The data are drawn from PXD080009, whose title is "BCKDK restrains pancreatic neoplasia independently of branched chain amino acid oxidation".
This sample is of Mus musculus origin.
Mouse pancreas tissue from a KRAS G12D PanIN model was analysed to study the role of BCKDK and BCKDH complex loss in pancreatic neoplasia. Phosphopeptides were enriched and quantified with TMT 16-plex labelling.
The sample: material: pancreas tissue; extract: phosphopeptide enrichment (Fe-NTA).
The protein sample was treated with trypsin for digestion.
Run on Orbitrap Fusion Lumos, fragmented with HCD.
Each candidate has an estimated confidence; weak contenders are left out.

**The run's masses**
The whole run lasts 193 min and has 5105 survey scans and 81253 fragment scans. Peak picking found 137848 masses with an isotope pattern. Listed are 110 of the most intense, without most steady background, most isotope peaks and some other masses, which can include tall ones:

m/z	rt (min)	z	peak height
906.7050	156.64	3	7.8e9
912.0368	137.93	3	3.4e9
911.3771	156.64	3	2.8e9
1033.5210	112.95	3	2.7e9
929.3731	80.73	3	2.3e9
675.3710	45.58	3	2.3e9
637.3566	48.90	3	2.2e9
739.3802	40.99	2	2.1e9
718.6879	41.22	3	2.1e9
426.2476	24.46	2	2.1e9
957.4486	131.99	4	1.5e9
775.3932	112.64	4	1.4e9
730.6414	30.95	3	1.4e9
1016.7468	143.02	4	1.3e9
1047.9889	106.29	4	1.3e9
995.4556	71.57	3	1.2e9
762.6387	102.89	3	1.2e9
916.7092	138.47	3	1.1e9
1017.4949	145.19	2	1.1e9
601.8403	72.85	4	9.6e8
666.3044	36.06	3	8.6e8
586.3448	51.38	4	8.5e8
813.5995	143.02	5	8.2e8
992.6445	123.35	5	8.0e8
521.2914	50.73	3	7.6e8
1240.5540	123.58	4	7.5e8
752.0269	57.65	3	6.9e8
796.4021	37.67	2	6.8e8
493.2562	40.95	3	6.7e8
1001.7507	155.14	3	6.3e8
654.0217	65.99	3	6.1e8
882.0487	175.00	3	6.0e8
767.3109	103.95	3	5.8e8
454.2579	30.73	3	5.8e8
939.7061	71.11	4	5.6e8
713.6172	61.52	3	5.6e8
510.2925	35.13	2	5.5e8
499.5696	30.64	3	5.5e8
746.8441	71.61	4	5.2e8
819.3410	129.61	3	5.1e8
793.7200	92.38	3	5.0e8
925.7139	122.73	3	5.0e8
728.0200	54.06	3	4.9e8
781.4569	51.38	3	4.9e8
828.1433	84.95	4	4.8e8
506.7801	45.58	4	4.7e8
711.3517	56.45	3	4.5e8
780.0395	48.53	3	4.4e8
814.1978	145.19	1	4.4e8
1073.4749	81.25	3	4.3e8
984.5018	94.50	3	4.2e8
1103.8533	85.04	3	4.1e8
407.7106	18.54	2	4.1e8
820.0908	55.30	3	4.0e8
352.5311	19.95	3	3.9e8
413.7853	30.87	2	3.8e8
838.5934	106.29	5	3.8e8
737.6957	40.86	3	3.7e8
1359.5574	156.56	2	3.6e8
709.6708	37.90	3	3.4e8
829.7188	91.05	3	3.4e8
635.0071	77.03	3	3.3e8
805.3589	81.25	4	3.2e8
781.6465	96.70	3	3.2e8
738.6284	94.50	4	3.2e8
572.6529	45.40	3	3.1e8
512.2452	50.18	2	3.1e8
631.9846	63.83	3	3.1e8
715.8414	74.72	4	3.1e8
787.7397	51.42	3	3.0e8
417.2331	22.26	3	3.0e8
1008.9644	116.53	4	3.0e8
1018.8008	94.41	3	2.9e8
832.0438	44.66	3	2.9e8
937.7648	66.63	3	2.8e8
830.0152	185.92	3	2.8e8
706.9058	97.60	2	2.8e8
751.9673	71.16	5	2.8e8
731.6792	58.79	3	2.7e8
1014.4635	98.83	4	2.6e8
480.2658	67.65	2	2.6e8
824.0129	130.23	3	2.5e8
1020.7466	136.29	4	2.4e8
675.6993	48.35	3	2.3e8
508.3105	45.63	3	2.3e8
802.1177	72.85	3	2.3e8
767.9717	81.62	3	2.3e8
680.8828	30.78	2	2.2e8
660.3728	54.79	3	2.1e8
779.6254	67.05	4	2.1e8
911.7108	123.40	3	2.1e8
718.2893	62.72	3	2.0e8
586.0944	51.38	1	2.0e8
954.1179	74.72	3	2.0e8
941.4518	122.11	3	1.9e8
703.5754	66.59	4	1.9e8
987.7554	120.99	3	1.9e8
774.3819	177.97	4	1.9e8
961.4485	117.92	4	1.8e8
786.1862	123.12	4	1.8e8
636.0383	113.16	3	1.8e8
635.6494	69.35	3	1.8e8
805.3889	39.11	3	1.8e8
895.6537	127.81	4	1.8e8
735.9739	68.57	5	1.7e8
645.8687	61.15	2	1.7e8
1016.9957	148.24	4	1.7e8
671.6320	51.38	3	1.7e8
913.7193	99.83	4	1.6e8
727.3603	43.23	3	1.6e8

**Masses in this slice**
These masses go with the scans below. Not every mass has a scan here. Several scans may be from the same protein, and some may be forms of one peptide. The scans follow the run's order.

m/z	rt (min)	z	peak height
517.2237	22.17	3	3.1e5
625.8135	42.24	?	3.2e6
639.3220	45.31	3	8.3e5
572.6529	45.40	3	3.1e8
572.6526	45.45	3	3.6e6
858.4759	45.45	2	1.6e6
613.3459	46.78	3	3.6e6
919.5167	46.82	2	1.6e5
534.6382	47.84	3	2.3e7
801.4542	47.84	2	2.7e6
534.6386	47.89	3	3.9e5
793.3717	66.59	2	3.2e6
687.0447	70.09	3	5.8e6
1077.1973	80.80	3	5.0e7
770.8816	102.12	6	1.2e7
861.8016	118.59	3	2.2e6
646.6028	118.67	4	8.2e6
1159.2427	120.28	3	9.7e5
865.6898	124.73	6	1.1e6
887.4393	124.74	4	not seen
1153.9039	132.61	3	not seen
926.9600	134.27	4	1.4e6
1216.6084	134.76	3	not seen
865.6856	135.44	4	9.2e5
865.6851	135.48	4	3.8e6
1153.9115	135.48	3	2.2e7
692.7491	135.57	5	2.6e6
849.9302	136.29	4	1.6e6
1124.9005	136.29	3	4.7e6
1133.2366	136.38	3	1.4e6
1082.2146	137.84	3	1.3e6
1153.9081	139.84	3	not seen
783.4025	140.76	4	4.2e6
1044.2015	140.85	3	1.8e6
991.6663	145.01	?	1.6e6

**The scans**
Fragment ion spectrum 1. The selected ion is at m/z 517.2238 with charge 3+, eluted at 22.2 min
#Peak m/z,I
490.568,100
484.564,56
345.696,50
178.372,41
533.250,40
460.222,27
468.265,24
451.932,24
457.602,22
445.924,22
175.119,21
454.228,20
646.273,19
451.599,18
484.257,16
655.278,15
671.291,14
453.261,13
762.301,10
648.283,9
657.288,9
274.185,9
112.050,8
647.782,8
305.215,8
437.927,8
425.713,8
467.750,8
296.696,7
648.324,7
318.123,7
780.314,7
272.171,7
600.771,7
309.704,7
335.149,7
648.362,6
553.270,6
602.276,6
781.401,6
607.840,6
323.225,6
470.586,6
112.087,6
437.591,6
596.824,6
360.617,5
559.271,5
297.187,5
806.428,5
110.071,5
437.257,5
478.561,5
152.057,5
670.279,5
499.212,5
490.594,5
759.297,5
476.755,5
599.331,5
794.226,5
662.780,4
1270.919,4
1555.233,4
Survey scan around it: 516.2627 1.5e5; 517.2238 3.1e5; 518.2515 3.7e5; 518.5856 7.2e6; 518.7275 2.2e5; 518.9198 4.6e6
What it could be:
* (+304.21)-RGGDC(+57.02)S(+79.97)PTC(+57.02)R (good, 85%)
Source protein: Inactive tyrosine-protein kinase PRAG1 (Prag1, Q571I4)
Identified fragments: 484.564 p-H3PO4 3+; 345.696 b4 2+; 533.250 y4; 460.222 b6-H3PO4 2+; 175.119 y1; 762.301 y6-H3PO4; 305.215 intact tag; 425.713 b5 2+; 318.123 y2-NH3; 335.149 y2; 602.276 y5-H3PO4; 112.087 R-NH3 immonium; 559.271 b8-H3PO4 2+

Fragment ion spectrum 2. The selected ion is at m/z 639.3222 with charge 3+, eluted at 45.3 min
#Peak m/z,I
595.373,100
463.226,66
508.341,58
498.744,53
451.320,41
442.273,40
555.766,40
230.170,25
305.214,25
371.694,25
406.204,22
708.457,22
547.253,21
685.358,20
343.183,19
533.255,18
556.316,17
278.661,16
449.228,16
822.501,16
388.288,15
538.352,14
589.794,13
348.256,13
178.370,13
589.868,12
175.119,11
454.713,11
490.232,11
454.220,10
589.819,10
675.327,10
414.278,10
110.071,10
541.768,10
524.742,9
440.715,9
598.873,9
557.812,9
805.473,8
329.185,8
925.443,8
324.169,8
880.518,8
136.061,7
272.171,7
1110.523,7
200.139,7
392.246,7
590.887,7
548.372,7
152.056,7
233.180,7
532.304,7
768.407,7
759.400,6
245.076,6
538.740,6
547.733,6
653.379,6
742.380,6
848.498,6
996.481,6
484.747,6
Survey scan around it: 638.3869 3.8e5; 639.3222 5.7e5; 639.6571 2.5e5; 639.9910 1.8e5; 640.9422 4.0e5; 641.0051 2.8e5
What it could be:
* (+304.21)-HNEGS(+79.97)NANISGK(+304.21) (firm, 99%)
Source protein: Protein FAM83F (Fam83f, Q3UKU4)
Identified fragments: 595.373 y3; 463.226 b6-H3PO4 2+; 508.341 y2; 498.744 b7-H3PO4 2+; 451.320 y1; 442.273 b1; 555.766 b8-H3PO4 2+; 305.214 intact tag; 371.694 b4 2+; 406.204 b5-H3PO4 2+; 708.457 y4; 685.358 b3; 343.183 b3 2+; 556.316 b2; 278.661 b2 2+; 822.501 y5; 454.220 y10 3+; 414.278 a1; 110.071 H immonium; 805.473 y5-NH3; 925.443 b6-H3PO4; 1110.523 b8-H3PO4; 547.733 b7 2+; 742.380 b4; 996.481 b7-H3PO4

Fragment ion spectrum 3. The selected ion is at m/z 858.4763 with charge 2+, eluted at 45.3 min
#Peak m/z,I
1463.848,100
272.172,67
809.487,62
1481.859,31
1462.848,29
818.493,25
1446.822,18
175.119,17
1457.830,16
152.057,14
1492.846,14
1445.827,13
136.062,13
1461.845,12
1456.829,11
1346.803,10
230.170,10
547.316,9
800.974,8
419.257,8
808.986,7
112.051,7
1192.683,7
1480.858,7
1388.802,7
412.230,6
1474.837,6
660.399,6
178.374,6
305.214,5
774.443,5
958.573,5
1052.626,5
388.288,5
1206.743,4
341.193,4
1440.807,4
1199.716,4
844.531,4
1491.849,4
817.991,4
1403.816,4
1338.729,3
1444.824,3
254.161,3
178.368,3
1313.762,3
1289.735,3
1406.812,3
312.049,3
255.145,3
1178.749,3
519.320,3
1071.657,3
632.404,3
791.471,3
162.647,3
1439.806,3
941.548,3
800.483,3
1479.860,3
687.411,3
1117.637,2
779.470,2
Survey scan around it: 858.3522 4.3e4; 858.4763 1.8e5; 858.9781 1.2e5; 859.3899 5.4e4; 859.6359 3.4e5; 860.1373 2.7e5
What it could be:
* (+304.21)-NQINK(+304.21)AS(+79.97)PR (firm, 99%)
Source protein: Translocon-associated protein subunit alpha (Ssr1, Q9CY50)
Identified fragments: 272.172 y2; 809.487 p-H3PO4 2+; 175.119 y1; 1346.803 b7-H3PO4; 547.316 b2; 419.257 b1; 412.230 y4-H3PO4; 660.399 b3; 305.214 intact tag; 774.443 b4; 958.573 y6-H3PO4; 1206.743 b5; 341.193 y3-H3PO4; 1199.716 y8-H3PO4; 844.531 y5-H3PO4; 254.161 y2-H2O; 255.145 y2-NH3; 1178.749 a5; 519.320 a2; 1071.657 y7-H3PO4; 632.404 a3

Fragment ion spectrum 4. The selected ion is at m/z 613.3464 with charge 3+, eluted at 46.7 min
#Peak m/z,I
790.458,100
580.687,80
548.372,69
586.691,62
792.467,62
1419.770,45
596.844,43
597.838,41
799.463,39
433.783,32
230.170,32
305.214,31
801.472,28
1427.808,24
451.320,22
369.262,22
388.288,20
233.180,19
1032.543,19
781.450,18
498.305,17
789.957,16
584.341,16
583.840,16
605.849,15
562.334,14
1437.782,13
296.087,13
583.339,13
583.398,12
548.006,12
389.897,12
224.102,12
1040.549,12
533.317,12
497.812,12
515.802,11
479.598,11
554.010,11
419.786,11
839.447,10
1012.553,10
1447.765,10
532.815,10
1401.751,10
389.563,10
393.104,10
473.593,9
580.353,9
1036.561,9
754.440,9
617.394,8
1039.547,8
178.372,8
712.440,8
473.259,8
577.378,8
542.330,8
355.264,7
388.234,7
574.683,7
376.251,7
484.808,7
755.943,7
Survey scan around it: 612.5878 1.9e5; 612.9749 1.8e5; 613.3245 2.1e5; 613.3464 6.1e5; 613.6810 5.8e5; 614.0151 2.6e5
What it could be:
* (+304.21)-K(+304.21)EQES(+79.97)PK(+304.21) (firm, 99%)
Source protein: Phosphatidylinositol 3,4,5-trisphosphate 5-phosphatase 1 (Inpp5d, Q9ES52)
Identified fragments: 580.687 p-H3PO4 3+; 548.372 y2; 596.844 b5-H3PO4 2+; 433.783 b2 2+; 305.214 intact tag; 451.320 y1; 369.262 b1 2+; 562.334 b4 2+; 497.812 b3 2+; 617.394 y3-H3PO4

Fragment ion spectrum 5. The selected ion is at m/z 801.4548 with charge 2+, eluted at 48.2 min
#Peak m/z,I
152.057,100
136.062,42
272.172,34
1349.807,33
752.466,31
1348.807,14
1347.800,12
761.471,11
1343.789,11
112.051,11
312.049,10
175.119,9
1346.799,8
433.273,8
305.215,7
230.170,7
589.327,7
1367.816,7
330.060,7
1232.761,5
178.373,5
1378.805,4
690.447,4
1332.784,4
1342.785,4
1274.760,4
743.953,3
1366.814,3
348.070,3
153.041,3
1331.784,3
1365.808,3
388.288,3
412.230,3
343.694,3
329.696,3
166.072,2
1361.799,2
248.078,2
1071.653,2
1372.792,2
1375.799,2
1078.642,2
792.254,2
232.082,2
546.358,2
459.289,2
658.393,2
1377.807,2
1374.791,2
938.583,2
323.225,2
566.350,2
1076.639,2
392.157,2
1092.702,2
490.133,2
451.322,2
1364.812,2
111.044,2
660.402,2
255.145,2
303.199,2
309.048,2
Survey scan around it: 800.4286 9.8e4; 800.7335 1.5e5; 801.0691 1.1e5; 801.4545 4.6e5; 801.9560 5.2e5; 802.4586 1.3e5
Compared with scan 3, the neutral mass is about 114.04 Da lighter. The peaks in common include that scan's y1 and y2. Shifted by that mass: that scan's b2 to 433.273 (b1 here), b3 to 546.358 (b2 here), b4 to 660.402 (b3 here), b5 to 1092.702 (b4 here).
What it could be:
* (+304.21)-QINK(+304.21)AS(+79.97)PR (firm, 99%)
Source protein: Translocon-associated protein subunit alpha (Ssr1, Q9CY50)
Identified fragments: 272.172 y2; 752.466 p-H3PO4 2+; 175.119 y1; 433.273 b1; 305.215 intact tag; 1232.761 b6-H3PO4; 412.230 y4-H3PO4; 1071.653 y7-H3PO4; 546.358 b2; 1092.702 b4; 660.402 b3; 255.145 y2-NH3

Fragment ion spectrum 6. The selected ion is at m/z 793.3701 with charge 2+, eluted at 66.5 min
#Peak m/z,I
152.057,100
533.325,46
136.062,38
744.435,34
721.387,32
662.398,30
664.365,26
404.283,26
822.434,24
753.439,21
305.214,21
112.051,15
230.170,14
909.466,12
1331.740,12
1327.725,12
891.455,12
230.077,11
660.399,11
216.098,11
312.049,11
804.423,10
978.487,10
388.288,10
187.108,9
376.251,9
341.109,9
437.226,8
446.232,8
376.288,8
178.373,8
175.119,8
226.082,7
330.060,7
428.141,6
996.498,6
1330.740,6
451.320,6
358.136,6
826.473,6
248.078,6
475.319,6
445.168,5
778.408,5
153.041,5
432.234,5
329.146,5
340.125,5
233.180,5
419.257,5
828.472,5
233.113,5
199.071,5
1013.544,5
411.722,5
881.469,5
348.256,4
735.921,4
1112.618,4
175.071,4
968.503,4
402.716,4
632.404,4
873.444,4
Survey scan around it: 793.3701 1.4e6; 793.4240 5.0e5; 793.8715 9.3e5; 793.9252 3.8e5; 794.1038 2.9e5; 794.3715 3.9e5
What it could be:
* (+304.21)-VEMGTSSQNDVD (firm, 99%)
Source protein: Translocon-associated protein subunit alpha (Ssr1, Q9CY50)
Identified fragments: 533.325 b2; 721.387 b4; 664.365 b3; 404.283 b1; 822.434 b5; 305.214 intact tag; 909.466 b6; 891.455 b6-H2O; 804.423 b5-H2O; 978.487 b7-H2O; 376.288 a1; 996.498 b7; 358.136 QND internal; 445.168 SQND internal; 329.146 NDV internal; 233.113 y2; 881.469 a6; 968.503 a7

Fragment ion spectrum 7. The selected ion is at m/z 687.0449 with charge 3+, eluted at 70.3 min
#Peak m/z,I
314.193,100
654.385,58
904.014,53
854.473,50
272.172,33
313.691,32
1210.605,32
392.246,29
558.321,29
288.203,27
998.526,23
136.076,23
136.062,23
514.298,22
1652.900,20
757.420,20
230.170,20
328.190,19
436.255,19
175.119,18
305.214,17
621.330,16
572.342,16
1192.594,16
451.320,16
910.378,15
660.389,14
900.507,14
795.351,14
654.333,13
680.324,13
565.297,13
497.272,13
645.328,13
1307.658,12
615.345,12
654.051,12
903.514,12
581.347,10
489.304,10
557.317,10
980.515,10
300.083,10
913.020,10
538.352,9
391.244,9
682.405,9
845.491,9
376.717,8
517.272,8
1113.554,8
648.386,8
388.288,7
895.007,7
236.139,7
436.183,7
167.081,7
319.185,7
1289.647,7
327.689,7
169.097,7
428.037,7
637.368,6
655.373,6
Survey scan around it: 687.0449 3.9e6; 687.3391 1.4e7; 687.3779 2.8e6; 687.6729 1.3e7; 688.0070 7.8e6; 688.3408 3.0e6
What it could be: unidentified

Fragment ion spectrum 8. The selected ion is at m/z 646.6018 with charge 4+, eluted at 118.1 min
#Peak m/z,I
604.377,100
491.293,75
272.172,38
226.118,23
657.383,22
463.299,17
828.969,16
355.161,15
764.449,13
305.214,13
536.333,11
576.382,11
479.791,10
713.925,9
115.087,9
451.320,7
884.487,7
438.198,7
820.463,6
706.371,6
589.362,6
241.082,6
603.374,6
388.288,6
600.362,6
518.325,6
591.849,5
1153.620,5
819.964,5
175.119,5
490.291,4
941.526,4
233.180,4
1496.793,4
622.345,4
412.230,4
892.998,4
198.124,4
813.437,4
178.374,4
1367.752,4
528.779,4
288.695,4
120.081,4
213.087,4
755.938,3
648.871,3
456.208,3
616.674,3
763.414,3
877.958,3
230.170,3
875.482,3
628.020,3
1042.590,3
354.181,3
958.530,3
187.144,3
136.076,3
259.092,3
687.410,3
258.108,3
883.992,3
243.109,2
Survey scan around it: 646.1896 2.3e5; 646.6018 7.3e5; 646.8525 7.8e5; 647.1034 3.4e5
What it could be:
* (+304.21)-WIPQETLNQINK(+304.21)AS(+79.97)PR (firm, 99%)
Source protein: Translocon-associated protein subunit alpha (Ssr1, Q9CY50)
Identified fragments: 604.377 b2; 491.293 b1; 272.172 y2; 226.118 PQ internal; 657.383 y9-H3PO4 2+; 463.299 a1; 828.969 y12-H3PO4 2+; 355.161 PQE internal; 764.449 y11-H3PO4 2+; 305.214 intact tag; 536.333 y7-H3PO4 2+; 576.382 a2; 479.791 y6-H3PO4 2+; 713.925 y10-H3PO4 2+; 706.371 y9 2+; 600.362 y8-H3PO4 2+; 175.119 y1; 941.526 y14-H3PO4 2+; 412.230 y4-H3PO4; 892.998 y13-H3PO4 2+; 198.124 PQ-CO internal; 813.437 y11 2+; 528.779 y6 2+; 456.208 PQET internal; 877.958 y12 2+; 958.530 b5; 258.108 QE internal; 243.109 NQ internal

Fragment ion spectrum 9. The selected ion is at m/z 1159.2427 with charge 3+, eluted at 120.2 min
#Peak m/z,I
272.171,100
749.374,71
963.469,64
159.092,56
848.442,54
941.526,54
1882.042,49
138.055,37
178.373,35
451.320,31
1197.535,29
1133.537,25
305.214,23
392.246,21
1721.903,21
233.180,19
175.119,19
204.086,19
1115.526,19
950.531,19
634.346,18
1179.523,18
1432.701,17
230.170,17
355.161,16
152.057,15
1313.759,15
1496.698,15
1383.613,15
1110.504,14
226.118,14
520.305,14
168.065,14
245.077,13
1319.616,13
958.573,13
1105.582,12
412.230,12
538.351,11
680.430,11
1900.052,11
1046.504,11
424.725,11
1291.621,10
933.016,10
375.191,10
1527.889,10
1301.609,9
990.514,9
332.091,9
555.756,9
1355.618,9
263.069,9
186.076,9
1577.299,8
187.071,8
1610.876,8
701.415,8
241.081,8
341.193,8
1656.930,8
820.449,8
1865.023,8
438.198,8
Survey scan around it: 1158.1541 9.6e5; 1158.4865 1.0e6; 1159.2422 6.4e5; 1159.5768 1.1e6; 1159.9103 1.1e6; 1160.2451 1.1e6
Against scan 8, this peptide measures about 892.33 Da heavier. Shared peaks include that scan's y1 and y2. Moved by the same mass: that scan's b1 to 1383.613 (b9 here), b2 to 1496.698 (b10 here).
What it could be:
* (+304.21)-SQNDVDM(+15.99)SWIPQETLNQINK(+304.21)AS(+79.97)PR (firm, 99%)
Source protein: Translocon-associated protein subunit alpha (Ssr1, Q9CY50)
Identified fragments: 272.171 y2; 749.374 b4; 963.469 b6; 159.092 W immonium; 848.442 b5; 941.526 y14-H3PO4 2+; 1882.042 y14-H3PO4; 1197.535 b8; 1133.537 b8-CH4SO; 305.214 intact tag; 392.246 b1; 175.119 y1; 634.346 b3; 1179.523 b8-H2O; 1432.701 b10-CH4SO; 355.161 PQE internal; 1313.759 y9-H3PO4; 1496.698 b10; 1383.613 b9; 1110.504 b7; 226.118 PQ internal; 520.305 b2; 1319.616 b9-CH4SO; 958.573 y6-H3PO4; 412.230 y4-H3PO4; 1046.504 b7-CH4SO; 1527.889 y11-H3PO4; 990.514 y14 2+; 1355.618 a9; 263.069 DM(+15.99) internal; 341.193 y3-H3PO4; 1656.930 y12-H3PO4; 820.449 a5

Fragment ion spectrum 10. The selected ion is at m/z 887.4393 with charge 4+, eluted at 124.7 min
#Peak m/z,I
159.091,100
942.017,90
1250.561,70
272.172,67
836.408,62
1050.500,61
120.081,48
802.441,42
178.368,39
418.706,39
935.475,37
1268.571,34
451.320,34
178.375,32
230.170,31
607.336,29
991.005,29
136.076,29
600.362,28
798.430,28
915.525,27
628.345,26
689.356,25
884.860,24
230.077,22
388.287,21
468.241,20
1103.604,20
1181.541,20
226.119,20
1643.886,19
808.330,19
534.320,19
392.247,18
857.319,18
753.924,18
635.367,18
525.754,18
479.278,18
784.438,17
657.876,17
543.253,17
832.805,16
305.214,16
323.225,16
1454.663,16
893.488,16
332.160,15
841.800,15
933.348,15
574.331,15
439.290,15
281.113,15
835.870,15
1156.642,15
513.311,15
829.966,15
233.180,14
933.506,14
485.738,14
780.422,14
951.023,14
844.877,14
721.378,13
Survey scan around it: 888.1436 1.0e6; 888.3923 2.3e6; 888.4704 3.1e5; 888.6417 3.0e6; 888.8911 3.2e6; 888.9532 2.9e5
Compared with scan 9, this peptide measures about 71.02 Da heavier. Recurring here: that scan's b1 and y2. Moved by the same mass: scan 9's b7 to 1181.541 (b8 here), b8 to 1268.571 (b9 here), b9 to 1454.663 (b10 here).
What it could be:
* (+304.21)-SSQNDVDMSWIPQETLNQINK(+304.21)AS(+79.97)PR (good, 95%)
Source protein: Translocon-associated protein subunit alpha (Ssr1, Q9CY50)
Identified fragments: 159.091 W immonium; 1250.561 b9-H2O; 272.172 y2; 836.408 b5; 1050.500 b7; 935.475 b6; 1268.571 b9; 607.336 b3; 600.362 y8-H3PO4 2+; 1181.541 b8; 392.247 b1; 479.278 b2; 305.214 intact tag; 1454.663 b10; 721.378 b4

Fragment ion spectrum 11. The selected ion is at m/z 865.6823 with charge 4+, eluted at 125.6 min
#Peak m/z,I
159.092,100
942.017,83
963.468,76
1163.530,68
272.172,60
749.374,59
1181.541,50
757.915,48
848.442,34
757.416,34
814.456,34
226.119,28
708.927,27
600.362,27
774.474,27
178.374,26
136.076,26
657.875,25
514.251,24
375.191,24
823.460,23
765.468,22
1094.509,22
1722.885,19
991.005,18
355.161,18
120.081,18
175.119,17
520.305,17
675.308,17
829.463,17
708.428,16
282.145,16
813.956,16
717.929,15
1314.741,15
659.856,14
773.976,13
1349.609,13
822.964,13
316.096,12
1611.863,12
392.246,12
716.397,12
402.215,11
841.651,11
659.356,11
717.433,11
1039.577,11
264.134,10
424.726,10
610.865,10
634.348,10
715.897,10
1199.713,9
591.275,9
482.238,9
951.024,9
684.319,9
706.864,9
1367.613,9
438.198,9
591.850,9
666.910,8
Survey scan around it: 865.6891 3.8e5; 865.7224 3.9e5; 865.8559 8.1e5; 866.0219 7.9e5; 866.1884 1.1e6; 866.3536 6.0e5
Relative to scan 9, this peptide measures about 16.01 Da lighter. The peaks in common include scan 9's b1, b2, b3, b4, b5, b6, y1 and y2. Moved by the same mass: scan 9's b7 to 1094.509, b8 to 1181.541, b9 to 1367.613.
What it could be:
* (+304.21)-SQNDVDMSWIPQETLNQINK(+304.21)AS(+79.97)PR (good, 95%)
Source protein: Translocon-associated protein subunit alpha (Ssr1, Q9CY50)
Identified fragments: 159.092 W immonium; 963.468 b6; 1163.530 b8-H2O; 272.172 y2; 749.374 b4; 1181.541 b8; 848.442 b5; 600.362 y8-H3PO4 2+; 1094.509 b7; 355.161 PQE internal; 175.119 y1; 520.305 b2; 1349.609 b9-H2O; 392.246 b1; 634.348 b3; 1199.713 y8-H3PO4; 1367.613 b9

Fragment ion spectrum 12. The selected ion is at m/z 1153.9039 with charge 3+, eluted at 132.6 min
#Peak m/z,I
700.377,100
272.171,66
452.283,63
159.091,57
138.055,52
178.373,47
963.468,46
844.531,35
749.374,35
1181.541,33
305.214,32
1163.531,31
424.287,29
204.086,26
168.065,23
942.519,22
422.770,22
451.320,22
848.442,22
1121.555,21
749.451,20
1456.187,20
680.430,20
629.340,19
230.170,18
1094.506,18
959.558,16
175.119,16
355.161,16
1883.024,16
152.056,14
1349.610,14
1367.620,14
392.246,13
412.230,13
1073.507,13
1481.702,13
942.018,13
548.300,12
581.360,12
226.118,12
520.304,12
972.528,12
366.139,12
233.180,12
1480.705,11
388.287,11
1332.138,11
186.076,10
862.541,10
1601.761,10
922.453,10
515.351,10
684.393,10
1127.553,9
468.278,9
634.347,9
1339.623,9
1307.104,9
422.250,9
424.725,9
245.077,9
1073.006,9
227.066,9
Same neutral mass as scan 11, in a different charge state, but 7 min later. Recurring here: that scan's b4, b5, b6, b7, b8, b9, y1 and y2.
What it could be:
* (+304.21)-SQNDVDMSWIPQETLNQINK(+304.21)AS(+79.97)PR (fair, 80%)
* (+304.21)-SQNDVDMSWIPQET(+79.97)LNQINK(+304.21)ASPR (speculative, 10%)
Same sequence; the site is what is uncertain.
Source protein: Translocon-associated protein subunit alpha (Ssr1, Q9CY50)
Identified fragments (first sequence): 272.171 y2; 159.091 W immonium; 963.468 b6; 844.531 y5-H3PO4; 749.374 b4; 1181.541 b8; 305.214 intact tag; 1163.531 b8-H2O; 422.770 y5-H3PO4 2+; 848.442 b5; 1094.506 b7; 175.119 y1; 355.161 PQE internal; 1349.610 b9-H2O; 1367.620 b9; 392.246 b1; 412.230 y4-H3PO4; 1481.702 b10 iso1; 520.304 b2; 1480.705 b10; 634.347 b3; 1339.623 a9

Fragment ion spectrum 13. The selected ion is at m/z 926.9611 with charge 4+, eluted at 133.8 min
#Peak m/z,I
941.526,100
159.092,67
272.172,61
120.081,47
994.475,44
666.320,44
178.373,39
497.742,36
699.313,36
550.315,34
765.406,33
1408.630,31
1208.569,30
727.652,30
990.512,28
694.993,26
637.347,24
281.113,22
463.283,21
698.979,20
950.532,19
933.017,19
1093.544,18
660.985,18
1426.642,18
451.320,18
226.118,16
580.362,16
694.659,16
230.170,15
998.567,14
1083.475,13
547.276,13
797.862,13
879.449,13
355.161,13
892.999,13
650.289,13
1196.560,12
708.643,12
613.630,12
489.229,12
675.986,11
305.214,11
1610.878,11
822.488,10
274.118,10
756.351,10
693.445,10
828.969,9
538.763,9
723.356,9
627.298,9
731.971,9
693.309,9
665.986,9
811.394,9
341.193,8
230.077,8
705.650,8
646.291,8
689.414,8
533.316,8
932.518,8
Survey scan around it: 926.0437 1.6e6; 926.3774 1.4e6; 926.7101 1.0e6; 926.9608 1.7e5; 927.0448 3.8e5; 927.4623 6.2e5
Compared with scan 10, the neutral mass is about 158.09 Da heavier. Recurring here: that scan's y2. Shifted by that mass: that scan's b3 to 765.406 (b5 here), b4 to 879.449 (b6 here), b5 to 994.475 (b7 here), b6 to 1093.544 (b8 here), b7 to 1208.569 (b9 here).
What it could be:
* (+304.21)-GTSSQNDVDMSWIPQETLNQINK(+304.21)AS(+79.97)PR (firm, 98%)
Source protein: Translocon-associated protein subunit alpha (Ssr1, Q9CY50)
Identified fragments: 941.526 y14-H3PO4 2+; 159.092 W immonium; 272.172 y2; 994.475 b7; 550.315 b3; 765.406 b5; 1408.630 b11-H2O; 1208.569 b9; 990.512 y14 2+; 637.347 b4; 463.283 b2; 1093.544 b8; 1426.642 b11; 226.118 PQ internal; 879.449 b6; 355.161 PQE internal; 892.999 y13-H3PO4 2+; 305.214 intact tag; 274.118 SW internal; 828.969 y12-H3PO4 2+; 811.394 y25 4+; 341.193 y3-H3PO4; 230.077 ND internal

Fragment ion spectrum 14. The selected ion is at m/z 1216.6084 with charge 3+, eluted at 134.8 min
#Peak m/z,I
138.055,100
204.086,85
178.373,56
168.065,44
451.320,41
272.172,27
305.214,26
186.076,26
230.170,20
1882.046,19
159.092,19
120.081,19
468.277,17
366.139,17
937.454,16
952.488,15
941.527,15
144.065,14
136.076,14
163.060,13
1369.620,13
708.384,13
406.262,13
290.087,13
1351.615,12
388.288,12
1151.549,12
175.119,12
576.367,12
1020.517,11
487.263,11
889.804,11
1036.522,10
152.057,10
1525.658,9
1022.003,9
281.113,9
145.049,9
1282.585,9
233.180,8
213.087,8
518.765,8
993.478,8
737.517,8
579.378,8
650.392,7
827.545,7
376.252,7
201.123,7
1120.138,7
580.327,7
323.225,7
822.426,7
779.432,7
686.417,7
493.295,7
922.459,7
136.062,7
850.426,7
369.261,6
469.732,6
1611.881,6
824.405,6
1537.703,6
Compared with scan 13, the neutral mass is about 57.01 Da lighter. The peaks in common include scan 13's y2. Moved by the same mass: scan 13's b2 to 406.262 (b1 here), b3 to 493.295 (b2 here), b4 to 580.327 (b3 here), b5 to 708.384 (b4 here), b6 to 822.426 (b5 here).
What it could be:
* (+304.21)-TSSQNDVDMSWIPQETLNQINK(+304.21)AS(+79.97)PR (good, 85%)
* (+304.21)-TSSQNDVDMSWIPQET(+79.97)LNQINK(+304.21)ASPR (speculative, 10%)
Same sequence; the site is what is uncertain.
Source protein: Translocon-associated protein subunit alpha (Ssr1, Q9CY50)
Identified fragments (first sequence): 272.172 y2; 305.214 intact tag; 1882.046 y14-H3PO4; 159.092 W immonium; 937.454 b6; 941.527 y14-H3PO4 2+; 1369.620 b10; 708.384 b4; 406.262 b1; 1351.615 b10-H2O; 1151.549 b8; 175.119 y1; 1036.522 b7; 1282.585 b9; 580.327 b3; 822.426 b5; 493.295 b2; 1537.703 b11-H2O

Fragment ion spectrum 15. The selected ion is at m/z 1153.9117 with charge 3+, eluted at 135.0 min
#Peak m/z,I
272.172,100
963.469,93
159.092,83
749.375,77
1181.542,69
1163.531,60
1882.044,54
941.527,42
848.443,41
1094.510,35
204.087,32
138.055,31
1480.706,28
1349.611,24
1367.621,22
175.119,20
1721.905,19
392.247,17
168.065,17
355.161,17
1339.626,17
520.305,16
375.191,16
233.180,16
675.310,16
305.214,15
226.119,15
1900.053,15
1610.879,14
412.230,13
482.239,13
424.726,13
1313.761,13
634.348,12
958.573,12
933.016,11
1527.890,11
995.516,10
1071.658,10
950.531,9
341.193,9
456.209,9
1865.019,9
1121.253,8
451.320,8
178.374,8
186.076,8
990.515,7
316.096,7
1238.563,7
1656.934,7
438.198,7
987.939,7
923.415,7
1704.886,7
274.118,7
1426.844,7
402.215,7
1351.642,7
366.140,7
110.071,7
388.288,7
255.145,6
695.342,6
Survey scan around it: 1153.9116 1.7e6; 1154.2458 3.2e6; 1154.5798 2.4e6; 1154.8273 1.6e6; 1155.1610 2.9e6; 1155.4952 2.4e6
Same neutral mass as scan 11, in a different charge state, but 9 min later. Recurring here: scan 11's b4, b5, b6, b7, b8, b9, y1 and y2.
What it could be:
* (+304.21)-SQNDVDMSWIPQETLNQINK(+304.21)AS(+79.97)PR (firm, 99%)
Source protein: Translocon-associated protein subunit alpha (Ssr1, Q9CY50)
Identified fragments: 272.172 y2; 963.469 b6; 159.092 W immonium; 749.375 b4; 1181.542 b8; 1163.531 b8-H2O; 1882.044 y14-H3PO4; 941.527 y14-H3PO4 2+; 848.443 b5; 1094.510 b7; 1480.706 b10; 1349.611 b9-H2O; 1367.621 b9; 175.119 y1; 392.247 b1; 355.161 PQE internal; 1339.626 a9; 520.305 b2; 305.214 intact tag; 226.119 PQ internal; 412.230 y4-H3PO4; 1313.761 y9-H3PO4; 634.348 b3; 958.573 y6-H3PO4; 1527.890 y11-H3PO4; 1071.658 y7-H3PO4; 341.193 y3-H3PO4; 456.209 PQET internal; 1121.253 p-H3PO4 3+; 990.515 y14 2+; 1656.934 y12-H3PO4; 274.118 SW internal; 1426.844 y10-H3PO4; 255.145 y2-NH3

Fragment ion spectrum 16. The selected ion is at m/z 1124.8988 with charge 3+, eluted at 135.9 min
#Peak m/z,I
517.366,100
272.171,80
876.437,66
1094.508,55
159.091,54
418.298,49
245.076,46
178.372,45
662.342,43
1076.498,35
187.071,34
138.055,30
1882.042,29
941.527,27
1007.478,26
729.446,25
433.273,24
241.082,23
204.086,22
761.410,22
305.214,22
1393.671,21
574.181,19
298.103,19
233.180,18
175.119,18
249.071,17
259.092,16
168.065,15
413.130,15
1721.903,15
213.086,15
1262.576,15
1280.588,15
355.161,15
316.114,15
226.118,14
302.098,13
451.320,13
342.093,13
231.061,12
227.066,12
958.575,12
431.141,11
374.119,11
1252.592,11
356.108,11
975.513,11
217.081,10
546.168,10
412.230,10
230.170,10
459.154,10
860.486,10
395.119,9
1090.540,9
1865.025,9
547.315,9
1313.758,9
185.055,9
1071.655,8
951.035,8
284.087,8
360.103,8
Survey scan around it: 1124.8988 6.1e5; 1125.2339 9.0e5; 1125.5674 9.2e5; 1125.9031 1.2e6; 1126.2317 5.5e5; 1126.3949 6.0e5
Against scan 11, the neutral mass is about 87.03 Da lighter. Recurring here: that scan's y1 and y2. Shifted by that mass: that scan's b2 to 433.273 (b1 here), b3 to 547.315 (b2 here), b4 to 662.342 (b3 here), b5 to 761.410 (b4 here), b6 to 876.437 (b5 here).
What it could be:
* (+304.21)-QNDVDMSWIPQETLNQINK(+304.21)AS(+79.97)PR (firm, 99%)
Source protein: Translocon-associated protein subunit alpha (Ssr1, Q9CY50)
Identified fragments: 272.171 y2; 876.437 b5; 1094.508 b7; 159.091 W immonium; 662.342 b3; 1076.498 b7-H2O; 1882.042 y14-H3PO4; 941.527 y14-H3PO4 2+; 1007.478 b6; 433.273 b1; 761.410 b4; 305.214 intact tag; 1393.671 b9; 175.119 y1; 1262.576 b8-H2O; 1280.588 b8; 355.161 PQE internal; 226.118 PQ internal; 958.575 y6-H3PO4; 1252.592 a8; 412.230 y4-H3PO4; 547.315 b2; 1313.758 y9-H3PO4; 1071.655 y7-H3PO4

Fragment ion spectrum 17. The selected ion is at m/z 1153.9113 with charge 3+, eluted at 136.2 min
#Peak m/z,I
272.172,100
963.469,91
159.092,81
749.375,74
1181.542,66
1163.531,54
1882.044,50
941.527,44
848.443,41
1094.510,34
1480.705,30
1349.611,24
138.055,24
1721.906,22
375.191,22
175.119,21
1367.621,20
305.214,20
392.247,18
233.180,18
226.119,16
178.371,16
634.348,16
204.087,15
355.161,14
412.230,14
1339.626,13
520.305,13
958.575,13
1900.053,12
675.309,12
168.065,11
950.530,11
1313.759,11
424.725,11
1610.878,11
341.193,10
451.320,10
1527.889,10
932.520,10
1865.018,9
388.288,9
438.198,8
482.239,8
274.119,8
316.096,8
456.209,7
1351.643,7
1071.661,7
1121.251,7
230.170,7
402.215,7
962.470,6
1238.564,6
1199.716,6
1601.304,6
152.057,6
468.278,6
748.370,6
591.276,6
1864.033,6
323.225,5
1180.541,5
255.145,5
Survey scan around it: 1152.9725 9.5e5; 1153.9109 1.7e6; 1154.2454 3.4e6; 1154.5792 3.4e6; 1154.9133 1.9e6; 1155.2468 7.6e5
The same precursor as scan 15. Recurring here: scan 15's b5, b6, b7, b8, b9, b10, y1 and y2.
What it could be:
* (+304.21)-SQNDVDMSWIPQETLNQINK(+304.21)AS(+79.97)PR (firm, 99%)
Source protein: Translocon-associated protein subunit alpha (Ssr1, Q9CY50)
Identified fragments: 272.172 y2; 963.469 b6; 159.092 W immonium; 749.375 b4; 1181.542 b8; 1163.531 b8-H2O; 1882.044 y14-H3PO4; 941.527 y14-H3PO4 2+; 848.443 b5; 1094.510 b7; 1480.705 b10; 1349.611 b9-H2O; 175.119 y1; 1367.621 b9; 305.214 intact tag; 392.247 b1; 226.119 PQ internal; 634.348 b3; 355.161 PQE internal; 412.230 y4-H3PO4; 1339.626 a9; 520.305 b2; 958.575 y6-H3PO4; 1313.759 y9-H3PO4; 341.193 y3-H3PO4; 1527.889 y11-H3PO4; 274.119 SW internal; 456.209 PQET internal; 1071.661 y7-H3PO4; 1121.251 p-H3PO4 3+; 1199.716 y8-H3PO4; 255.145 y2-NH3

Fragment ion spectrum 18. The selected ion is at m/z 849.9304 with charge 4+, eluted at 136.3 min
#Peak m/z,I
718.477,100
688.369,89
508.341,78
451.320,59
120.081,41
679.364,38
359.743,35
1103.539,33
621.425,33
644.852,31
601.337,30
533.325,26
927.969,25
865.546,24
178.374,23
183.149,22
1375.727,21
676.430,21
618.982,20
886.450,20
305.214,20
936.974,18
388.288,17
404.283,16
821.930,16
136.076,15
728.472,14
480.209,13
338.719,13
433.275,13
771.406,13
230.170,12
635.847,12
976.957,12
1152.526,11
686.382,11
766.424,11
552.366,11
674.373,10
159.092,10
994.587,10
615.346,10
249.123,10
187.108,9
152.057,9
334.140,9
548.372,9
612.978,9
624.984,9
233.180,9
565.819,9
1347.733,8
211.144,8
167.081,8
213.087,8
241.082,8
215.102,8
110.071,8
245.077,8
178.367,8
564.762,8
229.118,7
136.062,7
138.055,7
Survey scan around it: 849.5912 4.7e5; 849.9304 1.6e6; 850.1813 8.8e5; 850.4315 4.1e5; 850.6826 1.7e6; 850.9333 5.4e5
What it could be:
* (+304.21)-RPAVPSSMASSPS(+79.97)TETFADVEFPLGK(+304.21) (fair, 70%)
* (+304.21)-RPAVPSSMASS(+79.97)PSTETFADVEFPLGK(+304.21) (speculative, 15%)
* (+304.21)-RPAVPSSMASSPST(+79.97)ETFADVEFPLGK(+304.21) (speculative, 5%)
Same sequence; the site is what is uncertain.
Source protein: Protein FAM83F (Fam83f, Q3UKU4)
Identified fragments (first sequence): 718.477 y4; 688.369 b11 2+; 508.341 y2; 451.320 y1; 120.081 F immonium; 679.364 b11-H2O 2+; 359.743 y4 2+; 1103.539 b19-H3PO4 2+; 621.425 y3; 644.852 b10 2+; 601.337 b9 2+; 865.546 y5; 183.149 PL-CO internal; 1375.727 b11; 886.450 b15-H3PO4 2+; 305.214 intact tag; 936.974 b16-H3PO4 2+; 821.930 b14-H3PO4 2+; 728.472 b4; 433.275 y5 2+; 771.406 b13-H3PO4 2+; 635.847 b10-H2O 2+; 976.957 b16-H2O 2+; 1152.526 b19 2+; 994.587 y6; 249.123 TF internal; 187.108 DV-CO internal; 334.140 FAD internal; 565.819 b8 2+; 1347.733 a11; 211.144 PL internal; 215.102 DV internal; 229.118 VE internal

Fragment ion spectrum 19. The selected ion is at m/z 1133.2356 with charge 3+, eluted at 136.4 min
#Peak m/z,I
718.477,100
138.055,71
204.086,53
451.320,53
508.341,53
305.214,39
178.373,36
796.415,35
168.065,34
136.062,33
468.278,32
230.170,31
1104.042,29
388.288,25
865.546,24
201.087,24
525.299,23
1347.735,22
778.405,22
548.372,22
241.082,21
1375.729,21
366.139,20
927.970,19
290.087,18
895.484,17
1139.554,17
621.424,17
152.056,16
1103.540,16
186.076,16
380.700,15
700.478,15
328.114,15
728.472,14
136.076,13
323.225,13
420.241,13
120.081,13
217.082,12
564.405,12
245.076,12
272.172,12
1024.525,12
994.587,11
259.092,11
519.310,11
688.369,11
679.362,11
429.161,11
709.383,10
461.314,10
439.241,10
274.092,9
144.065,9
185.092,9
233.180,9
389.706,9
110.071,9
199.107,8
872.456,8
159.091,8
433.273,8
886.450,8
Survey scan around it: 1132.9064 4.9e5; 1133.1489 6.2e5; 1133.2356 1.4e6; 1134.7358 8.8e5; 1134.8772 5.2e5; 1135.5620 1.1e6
What it could be:
* (+304.21)-RPAVPSSMASSPS(+79.97)TETFADVEFPLGK(+304.21) isolated at M+1 (tentative, 45%)
* (+304.21)-RPAVPSSMASSPST(+79.97)ETFADVEFPLGK(+304.21) isolated at M+1 (speculative, 20%)
* (+304.21)-RPAVPSSMASS(+79.97)PSTETFADVEFPLGK(+304.21) isolated at M+1 (speculative, 15%)
Same sequence; the site is what is uncertain.
Source protein: Protein FAM83F (Fam83f, Q3UKU4), if the peptide is right
Identified fragments (first sequence): 718.477 y4; 451.320 y1; 508.341 y2; 305.214 intact tag; 1104.042 b19-H3PO4 2+ iso1; 865.546 y5; 1347.735 a11; 1375.729 b11; 621.424 y3; 1103.540 b19-H3PO4 2+; 700.478 a4; 728.472 b4; 120.081 F immonium; 994.587 y6; 688.369 b11 2+; 679.362 b11-H2O 2+; 461.314 b1; 433.273 y5 2+; 886.450 b15-H3PO4 2+

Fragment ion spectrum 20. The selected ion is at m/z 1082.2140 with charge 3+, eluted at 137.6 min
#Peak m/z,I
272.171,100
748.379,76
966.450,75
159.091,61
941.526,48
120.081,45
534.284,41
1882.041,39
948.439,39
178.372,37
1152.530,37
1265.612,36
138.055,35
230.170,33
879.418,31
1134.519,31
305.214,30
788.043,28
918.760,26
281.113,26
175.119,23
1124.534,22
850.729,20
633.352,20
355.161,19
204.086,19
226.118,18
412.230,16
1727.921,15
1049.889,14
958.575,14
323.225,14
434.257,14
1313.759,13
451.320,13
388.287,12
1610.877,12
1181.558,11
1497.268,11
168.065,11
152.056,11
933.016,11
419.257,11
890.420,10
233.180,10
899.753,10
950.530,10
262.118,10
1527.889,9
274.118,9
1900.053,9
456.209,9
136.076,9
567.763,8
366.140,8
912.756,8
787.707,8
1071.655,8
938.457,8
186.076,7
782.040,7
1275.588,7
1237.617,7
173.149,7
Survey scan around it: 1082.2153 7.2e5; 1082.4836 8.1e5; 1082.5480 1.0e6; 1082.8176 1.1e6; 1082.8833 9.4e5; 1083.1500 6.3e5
Relative to scan 16, this peptide measures about 128.05 Da lighter. Recurring here: that scan's y1 and y2. Shifted by that mass: that scan's b2 to 419.257 (b1 here), b3 to 534.284 (b2 here), b4 to 633.352 (b3 here), b5 to 748.379 (b4 here), b6 to 879.418 (b5 here).
What it could be:
* (+304.21)-NDVDMSWIPQETLNQINK(+304.21)AS(+79.97)PR (firm, 99%)
Source protein: Translocon-associated protein subunit alpha (Ssr1, Q9CY50)
Identified fragments: 272.171 y2; 748.379 b4; 966.450 b6; 159.091 W immonium; 941.526 y14-H3PO4 2+; 534.284 b2; 1882.041 y14-H3PO4; 948.439 b6-H2O; 1152.530 b7; 1265.612 b8; 879.418 b5; 1134.519 b7-H2O; 305.214 intact tag; 175.119 y1; 1124.534 a7; 633.352 b3; 355.161 PQE internal; 226.118 PQ internal; 412.230 y4-H3PO4; 958.575 y6-H3PO4; 1313.759 y9-H3PO4; 419.257 b1; 1527.889 y11-H3PO4; 274.118 SW internal; 456.209 PQET internal; 1071.655 y7-H3PO4; 938.457 a6; 1237.617 a8

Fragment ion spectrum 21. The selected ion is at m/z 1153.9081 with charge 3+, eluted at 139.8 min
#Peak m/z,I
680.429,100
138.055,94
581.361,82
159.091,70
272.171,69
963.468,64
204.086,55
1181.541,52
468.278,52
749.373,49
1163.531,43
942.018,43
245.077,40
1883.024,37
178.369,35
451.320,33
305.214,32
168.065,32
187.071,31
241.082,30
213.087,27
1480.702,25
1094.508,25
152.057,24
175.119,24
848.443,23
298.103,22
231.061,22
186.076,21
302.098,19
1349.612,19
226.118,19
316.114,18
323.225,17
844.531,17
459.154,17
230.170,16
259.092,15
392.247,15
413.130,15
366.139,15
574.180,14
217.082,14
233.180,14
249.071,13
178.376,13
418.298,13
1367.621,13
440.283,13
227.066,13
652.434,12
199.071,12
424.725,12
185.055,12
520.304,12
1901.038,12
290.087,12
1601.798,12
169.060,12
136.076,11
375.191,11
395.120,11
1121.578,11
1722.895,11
Same neutral mass as scan 11, in a different charge state, but 14 min later. The peaks in common include scan 11's b4, b5, b6, b7, b8, b9, y1 and y2.
What it could be:
* (+304.21)-SQNDVDMSWIPQETLNQINK(+304.21)AS(+79.97)PR (firm, 98%)
Source protein: Translocon-associated protein subunit alpha (Ssr1, Q9CY50)
Identified fragments: 159.091 W immonium; 272.171 y2; 963.468 b6; 1181.541 b8; 749.373 b4; 1163.531 b8-H2O; 305.214 intact tag; 1480.702 b10; 1094.508 b7; 175.119 y1; 848.443 b5; 1349.612 b9-H2O; 844.531 y5-H3PO4; 392.247 b1; 1367.621 b9; 520.304 b2

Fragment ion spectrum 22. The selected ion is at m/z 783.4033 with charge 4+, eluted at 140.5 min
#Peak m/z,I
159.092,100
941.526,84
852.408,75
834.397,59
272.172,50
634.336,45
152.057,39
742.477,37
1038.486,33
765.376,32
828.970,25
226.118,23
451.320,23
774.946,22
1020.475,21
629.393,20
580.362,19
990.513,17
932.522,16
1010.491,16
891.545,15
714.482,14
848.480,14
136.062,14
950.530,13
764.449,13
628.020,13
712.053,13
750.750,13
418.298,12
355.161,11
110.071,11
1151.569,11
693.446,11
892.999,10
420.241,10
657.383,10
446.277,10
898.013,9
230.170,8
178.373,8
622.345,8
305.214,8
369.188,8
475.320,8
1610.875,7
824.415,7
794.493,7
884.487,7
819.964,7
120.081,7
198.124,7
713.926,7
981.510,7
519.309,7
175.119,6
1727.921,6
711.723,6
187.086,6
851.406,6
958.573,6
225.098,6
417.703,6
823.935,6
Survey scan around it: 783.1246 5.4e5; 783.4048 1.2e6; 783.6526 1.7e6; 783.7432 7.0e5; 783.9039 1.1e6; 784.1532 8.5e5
Compared with scan 20, this peptide measures about 114.04 Da lighter. Shared peaks include that scan's y1 and y2. Shifted by that mass: scan 20's b2 to 420.241 (b1 here), b3 to 519.309 (b2 here), b4 to 634.336 (b3 here), b5 to 765.376 (b4 here), b6 to 852.408 (b5 here).
What it could be:
* (+304.21)-DVDMSWIPQETLNQINK(+304.21)AS(+79.97)PR (firm, 99%)
Source protein: Translocon-associated protein subunit alpha (Ssr1, Q9CY50)
Identified fragments: 159.092 W immonium; 941.526 y14-H3PO4 2+; 852.408 b5; 834.397 b5-H2O; 272.172 y2; 634.336 b3; 1038.486 b6; 765.376 b4; 828.970 y12-H3PO4 2+; 226.118 PQ internal; 1020.475 b6-H2O; 990.513 y14 2+; 1010.491 a6; 764.449 y11-H3PO4 2+; 355.161 PQE internal; 1151.569 b7; 892.999 y13-H3PO4 2+; 420.241 b1; 657.383 y9-H3PO4 2+; 305.214 intact tag; 824.415 a5; 198.124 PQ-CO internal; 713.926 y10-H3PO4 2+; 981.510 y14-H2O 2+; 519.309 b2; 175.119 y1; 958.573 y6-H3PO4

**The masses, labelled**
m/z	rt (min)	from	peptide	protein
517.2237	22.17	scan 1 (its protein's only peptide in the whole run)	(+304.21)-RGGDC(+57.02)S(+79.97)PTC(+57.02)R	Prag1 (rests on one peptide)
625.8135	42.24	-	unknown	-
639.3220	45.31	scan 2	(+304.21)-HNEGS(+79.97)NANISGK(+304.21)	Fam83f
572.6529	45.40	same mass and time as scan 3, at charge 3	(+304.21)-NQINK(+304.21)AS(+79.97)PR	Ssr1
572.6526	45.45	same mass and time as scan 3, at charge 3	(+304.21)-NQINK(+304.21)AS(+79.97)PR	Ssr1
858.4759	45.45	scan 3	(+304.21)-NQINK(+304.21)AS(+79.97)PR	Ssr1
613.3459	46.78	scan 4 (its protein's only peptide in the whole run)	(+304.21)-K(+304.21)EQES(+79.97)PK(+304.21)	Inpp5d (rests on one peptide)
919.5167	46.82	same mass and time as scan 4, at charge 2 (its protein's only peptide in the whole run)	(+304.21)-K(+304.21)EQES(+79.97)PK(+304.21)	Inpp5d (rests on one peptide)
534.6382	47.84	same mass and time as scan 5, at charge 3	(+304.21)-QINK(+304.21)AS(+79.97)PR	Ssr1
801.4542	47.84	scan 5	(+304.21)-QINK(+304.21)AS(+79.97)PR	Ssr1
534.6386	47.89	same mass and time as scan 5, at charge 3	(+304.21)-QINK(+304.21)AS(+79.97)PR	Ssr1
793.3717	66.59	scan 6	(+304.21)-VEMGTSSQNDVD	Ssr1
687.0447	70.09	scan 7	unknown	-
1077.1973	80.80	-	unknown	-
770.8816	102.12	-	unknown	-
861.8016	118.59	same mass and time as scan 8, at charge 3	(+304.21)-WIPQETLNQINK(+304.21)AS(+79.97)PR	Ssr1
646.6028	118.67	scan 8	(+304.21)-WIPQETLNQINK(+304.21)AS(+79.97)PR	Ssr1
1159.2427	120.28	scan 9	(+304.21)-SQNDVDM(+15.99)SWIPQETLNQINK(+304.21)AS(+79.97)PR	Ssr1
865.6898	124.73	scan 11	(+304.21)-SQNDVDMSWIPQETLNQINK(+304.21)AS(+79.97)PR	Ssr1
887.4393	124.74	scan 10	(+304.21)-SSQNDVDMSWIPQETLNQINK(+304.21)AS(+79.97)PR	Ssr1
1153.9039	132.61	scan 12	(+304.21)-SQNDVDMSWIPQETLNQINK(+304.21)AS(+79.97)PR (site uncertain)	Ssr1
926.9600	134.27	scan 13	(+304.21)-GTSSQNDVDMSWIPQETLNQINK(+304.21)AS(+79.97)PR	Ssr1
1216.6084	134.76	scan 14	(+304.21)-TSSQNDVDMSWIPQETLNQINK(+304.21)AS(+79.97)PR (site uncertain)	Ssr1
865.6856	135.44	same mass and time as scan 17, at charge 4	(+304.21)-SQNDVDMSWIPQETLNQINK(+304.21)AS(+79.97)PR	Ssr1
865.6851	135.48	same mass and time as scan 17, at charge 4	(+304.21)-SQNDVDMSWIPQETLNQINK(+304.21)AS(+79.97)PR	Ssr1
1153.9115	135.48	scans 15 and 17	(+304.21)-SQNDVDMSWIPQETLNQINK(+304.21)AS(+79.97)PR	Ssr1
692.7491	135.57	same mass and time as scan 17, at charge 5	(+304.21)-SQNDVDMSWIPQETLNQINK(+304.21)AS(+79.97)PR	Ssr1
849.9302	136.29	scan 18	(+304.21)-RPAVPSSMASSPS(+79.97)TETFADVEFPLGK(+304.21) (site uncertain)	Fam83f
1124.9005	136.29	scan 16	(+304.21)-QNDVDMSWIPQETLNQINK(+304.21)AS(+79.97)PR	Ssr1
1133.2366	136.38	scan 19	(+304.21)-RPAVPSSMASSPS(+79.97)TETFADVEFPLGK(+304.21) isolated at M+1 (only a guess)	Fam83f, if the peptide is right
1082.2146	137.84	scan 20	(+304.21)-NDVDMSWIPQETLNQINK(+304.21)AS(+79.97)PR	Ssr1
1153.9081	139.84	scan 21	(+304.21)-SQNDVDMSWIPQETLNQINK(+304.21)AS(+79.97)PR	Ssr1
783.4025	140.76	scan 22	(+304.21)-DVDMSWIPQETLNQINK(+304.21)AS(+79.97)PR	Ssr1
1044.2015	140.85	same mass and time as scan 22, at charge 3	(+304.21)-DVDMSWIPQETLNQINK(+304.21)AS(+79.97)PR	Ssr1
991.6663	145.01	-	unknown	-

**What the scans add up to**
- Scans 2 and 18: 2 peptides of Protein FAM83F (Fam83f, Q3UKU4). These scans cover residues 446-471 and 473-484 of its 495 residues. Scan 19 may belong here too.
- Scans 3, 5, 6, 8, 9, 10, 11, 12, 13, 14, 15, 16, 17, 20, 21 and 22: 11 peptides of Translocon-associated protein subunit alpha (Ssr1, Q9CY50). These scans cover residues 241-270 of its 286 residues.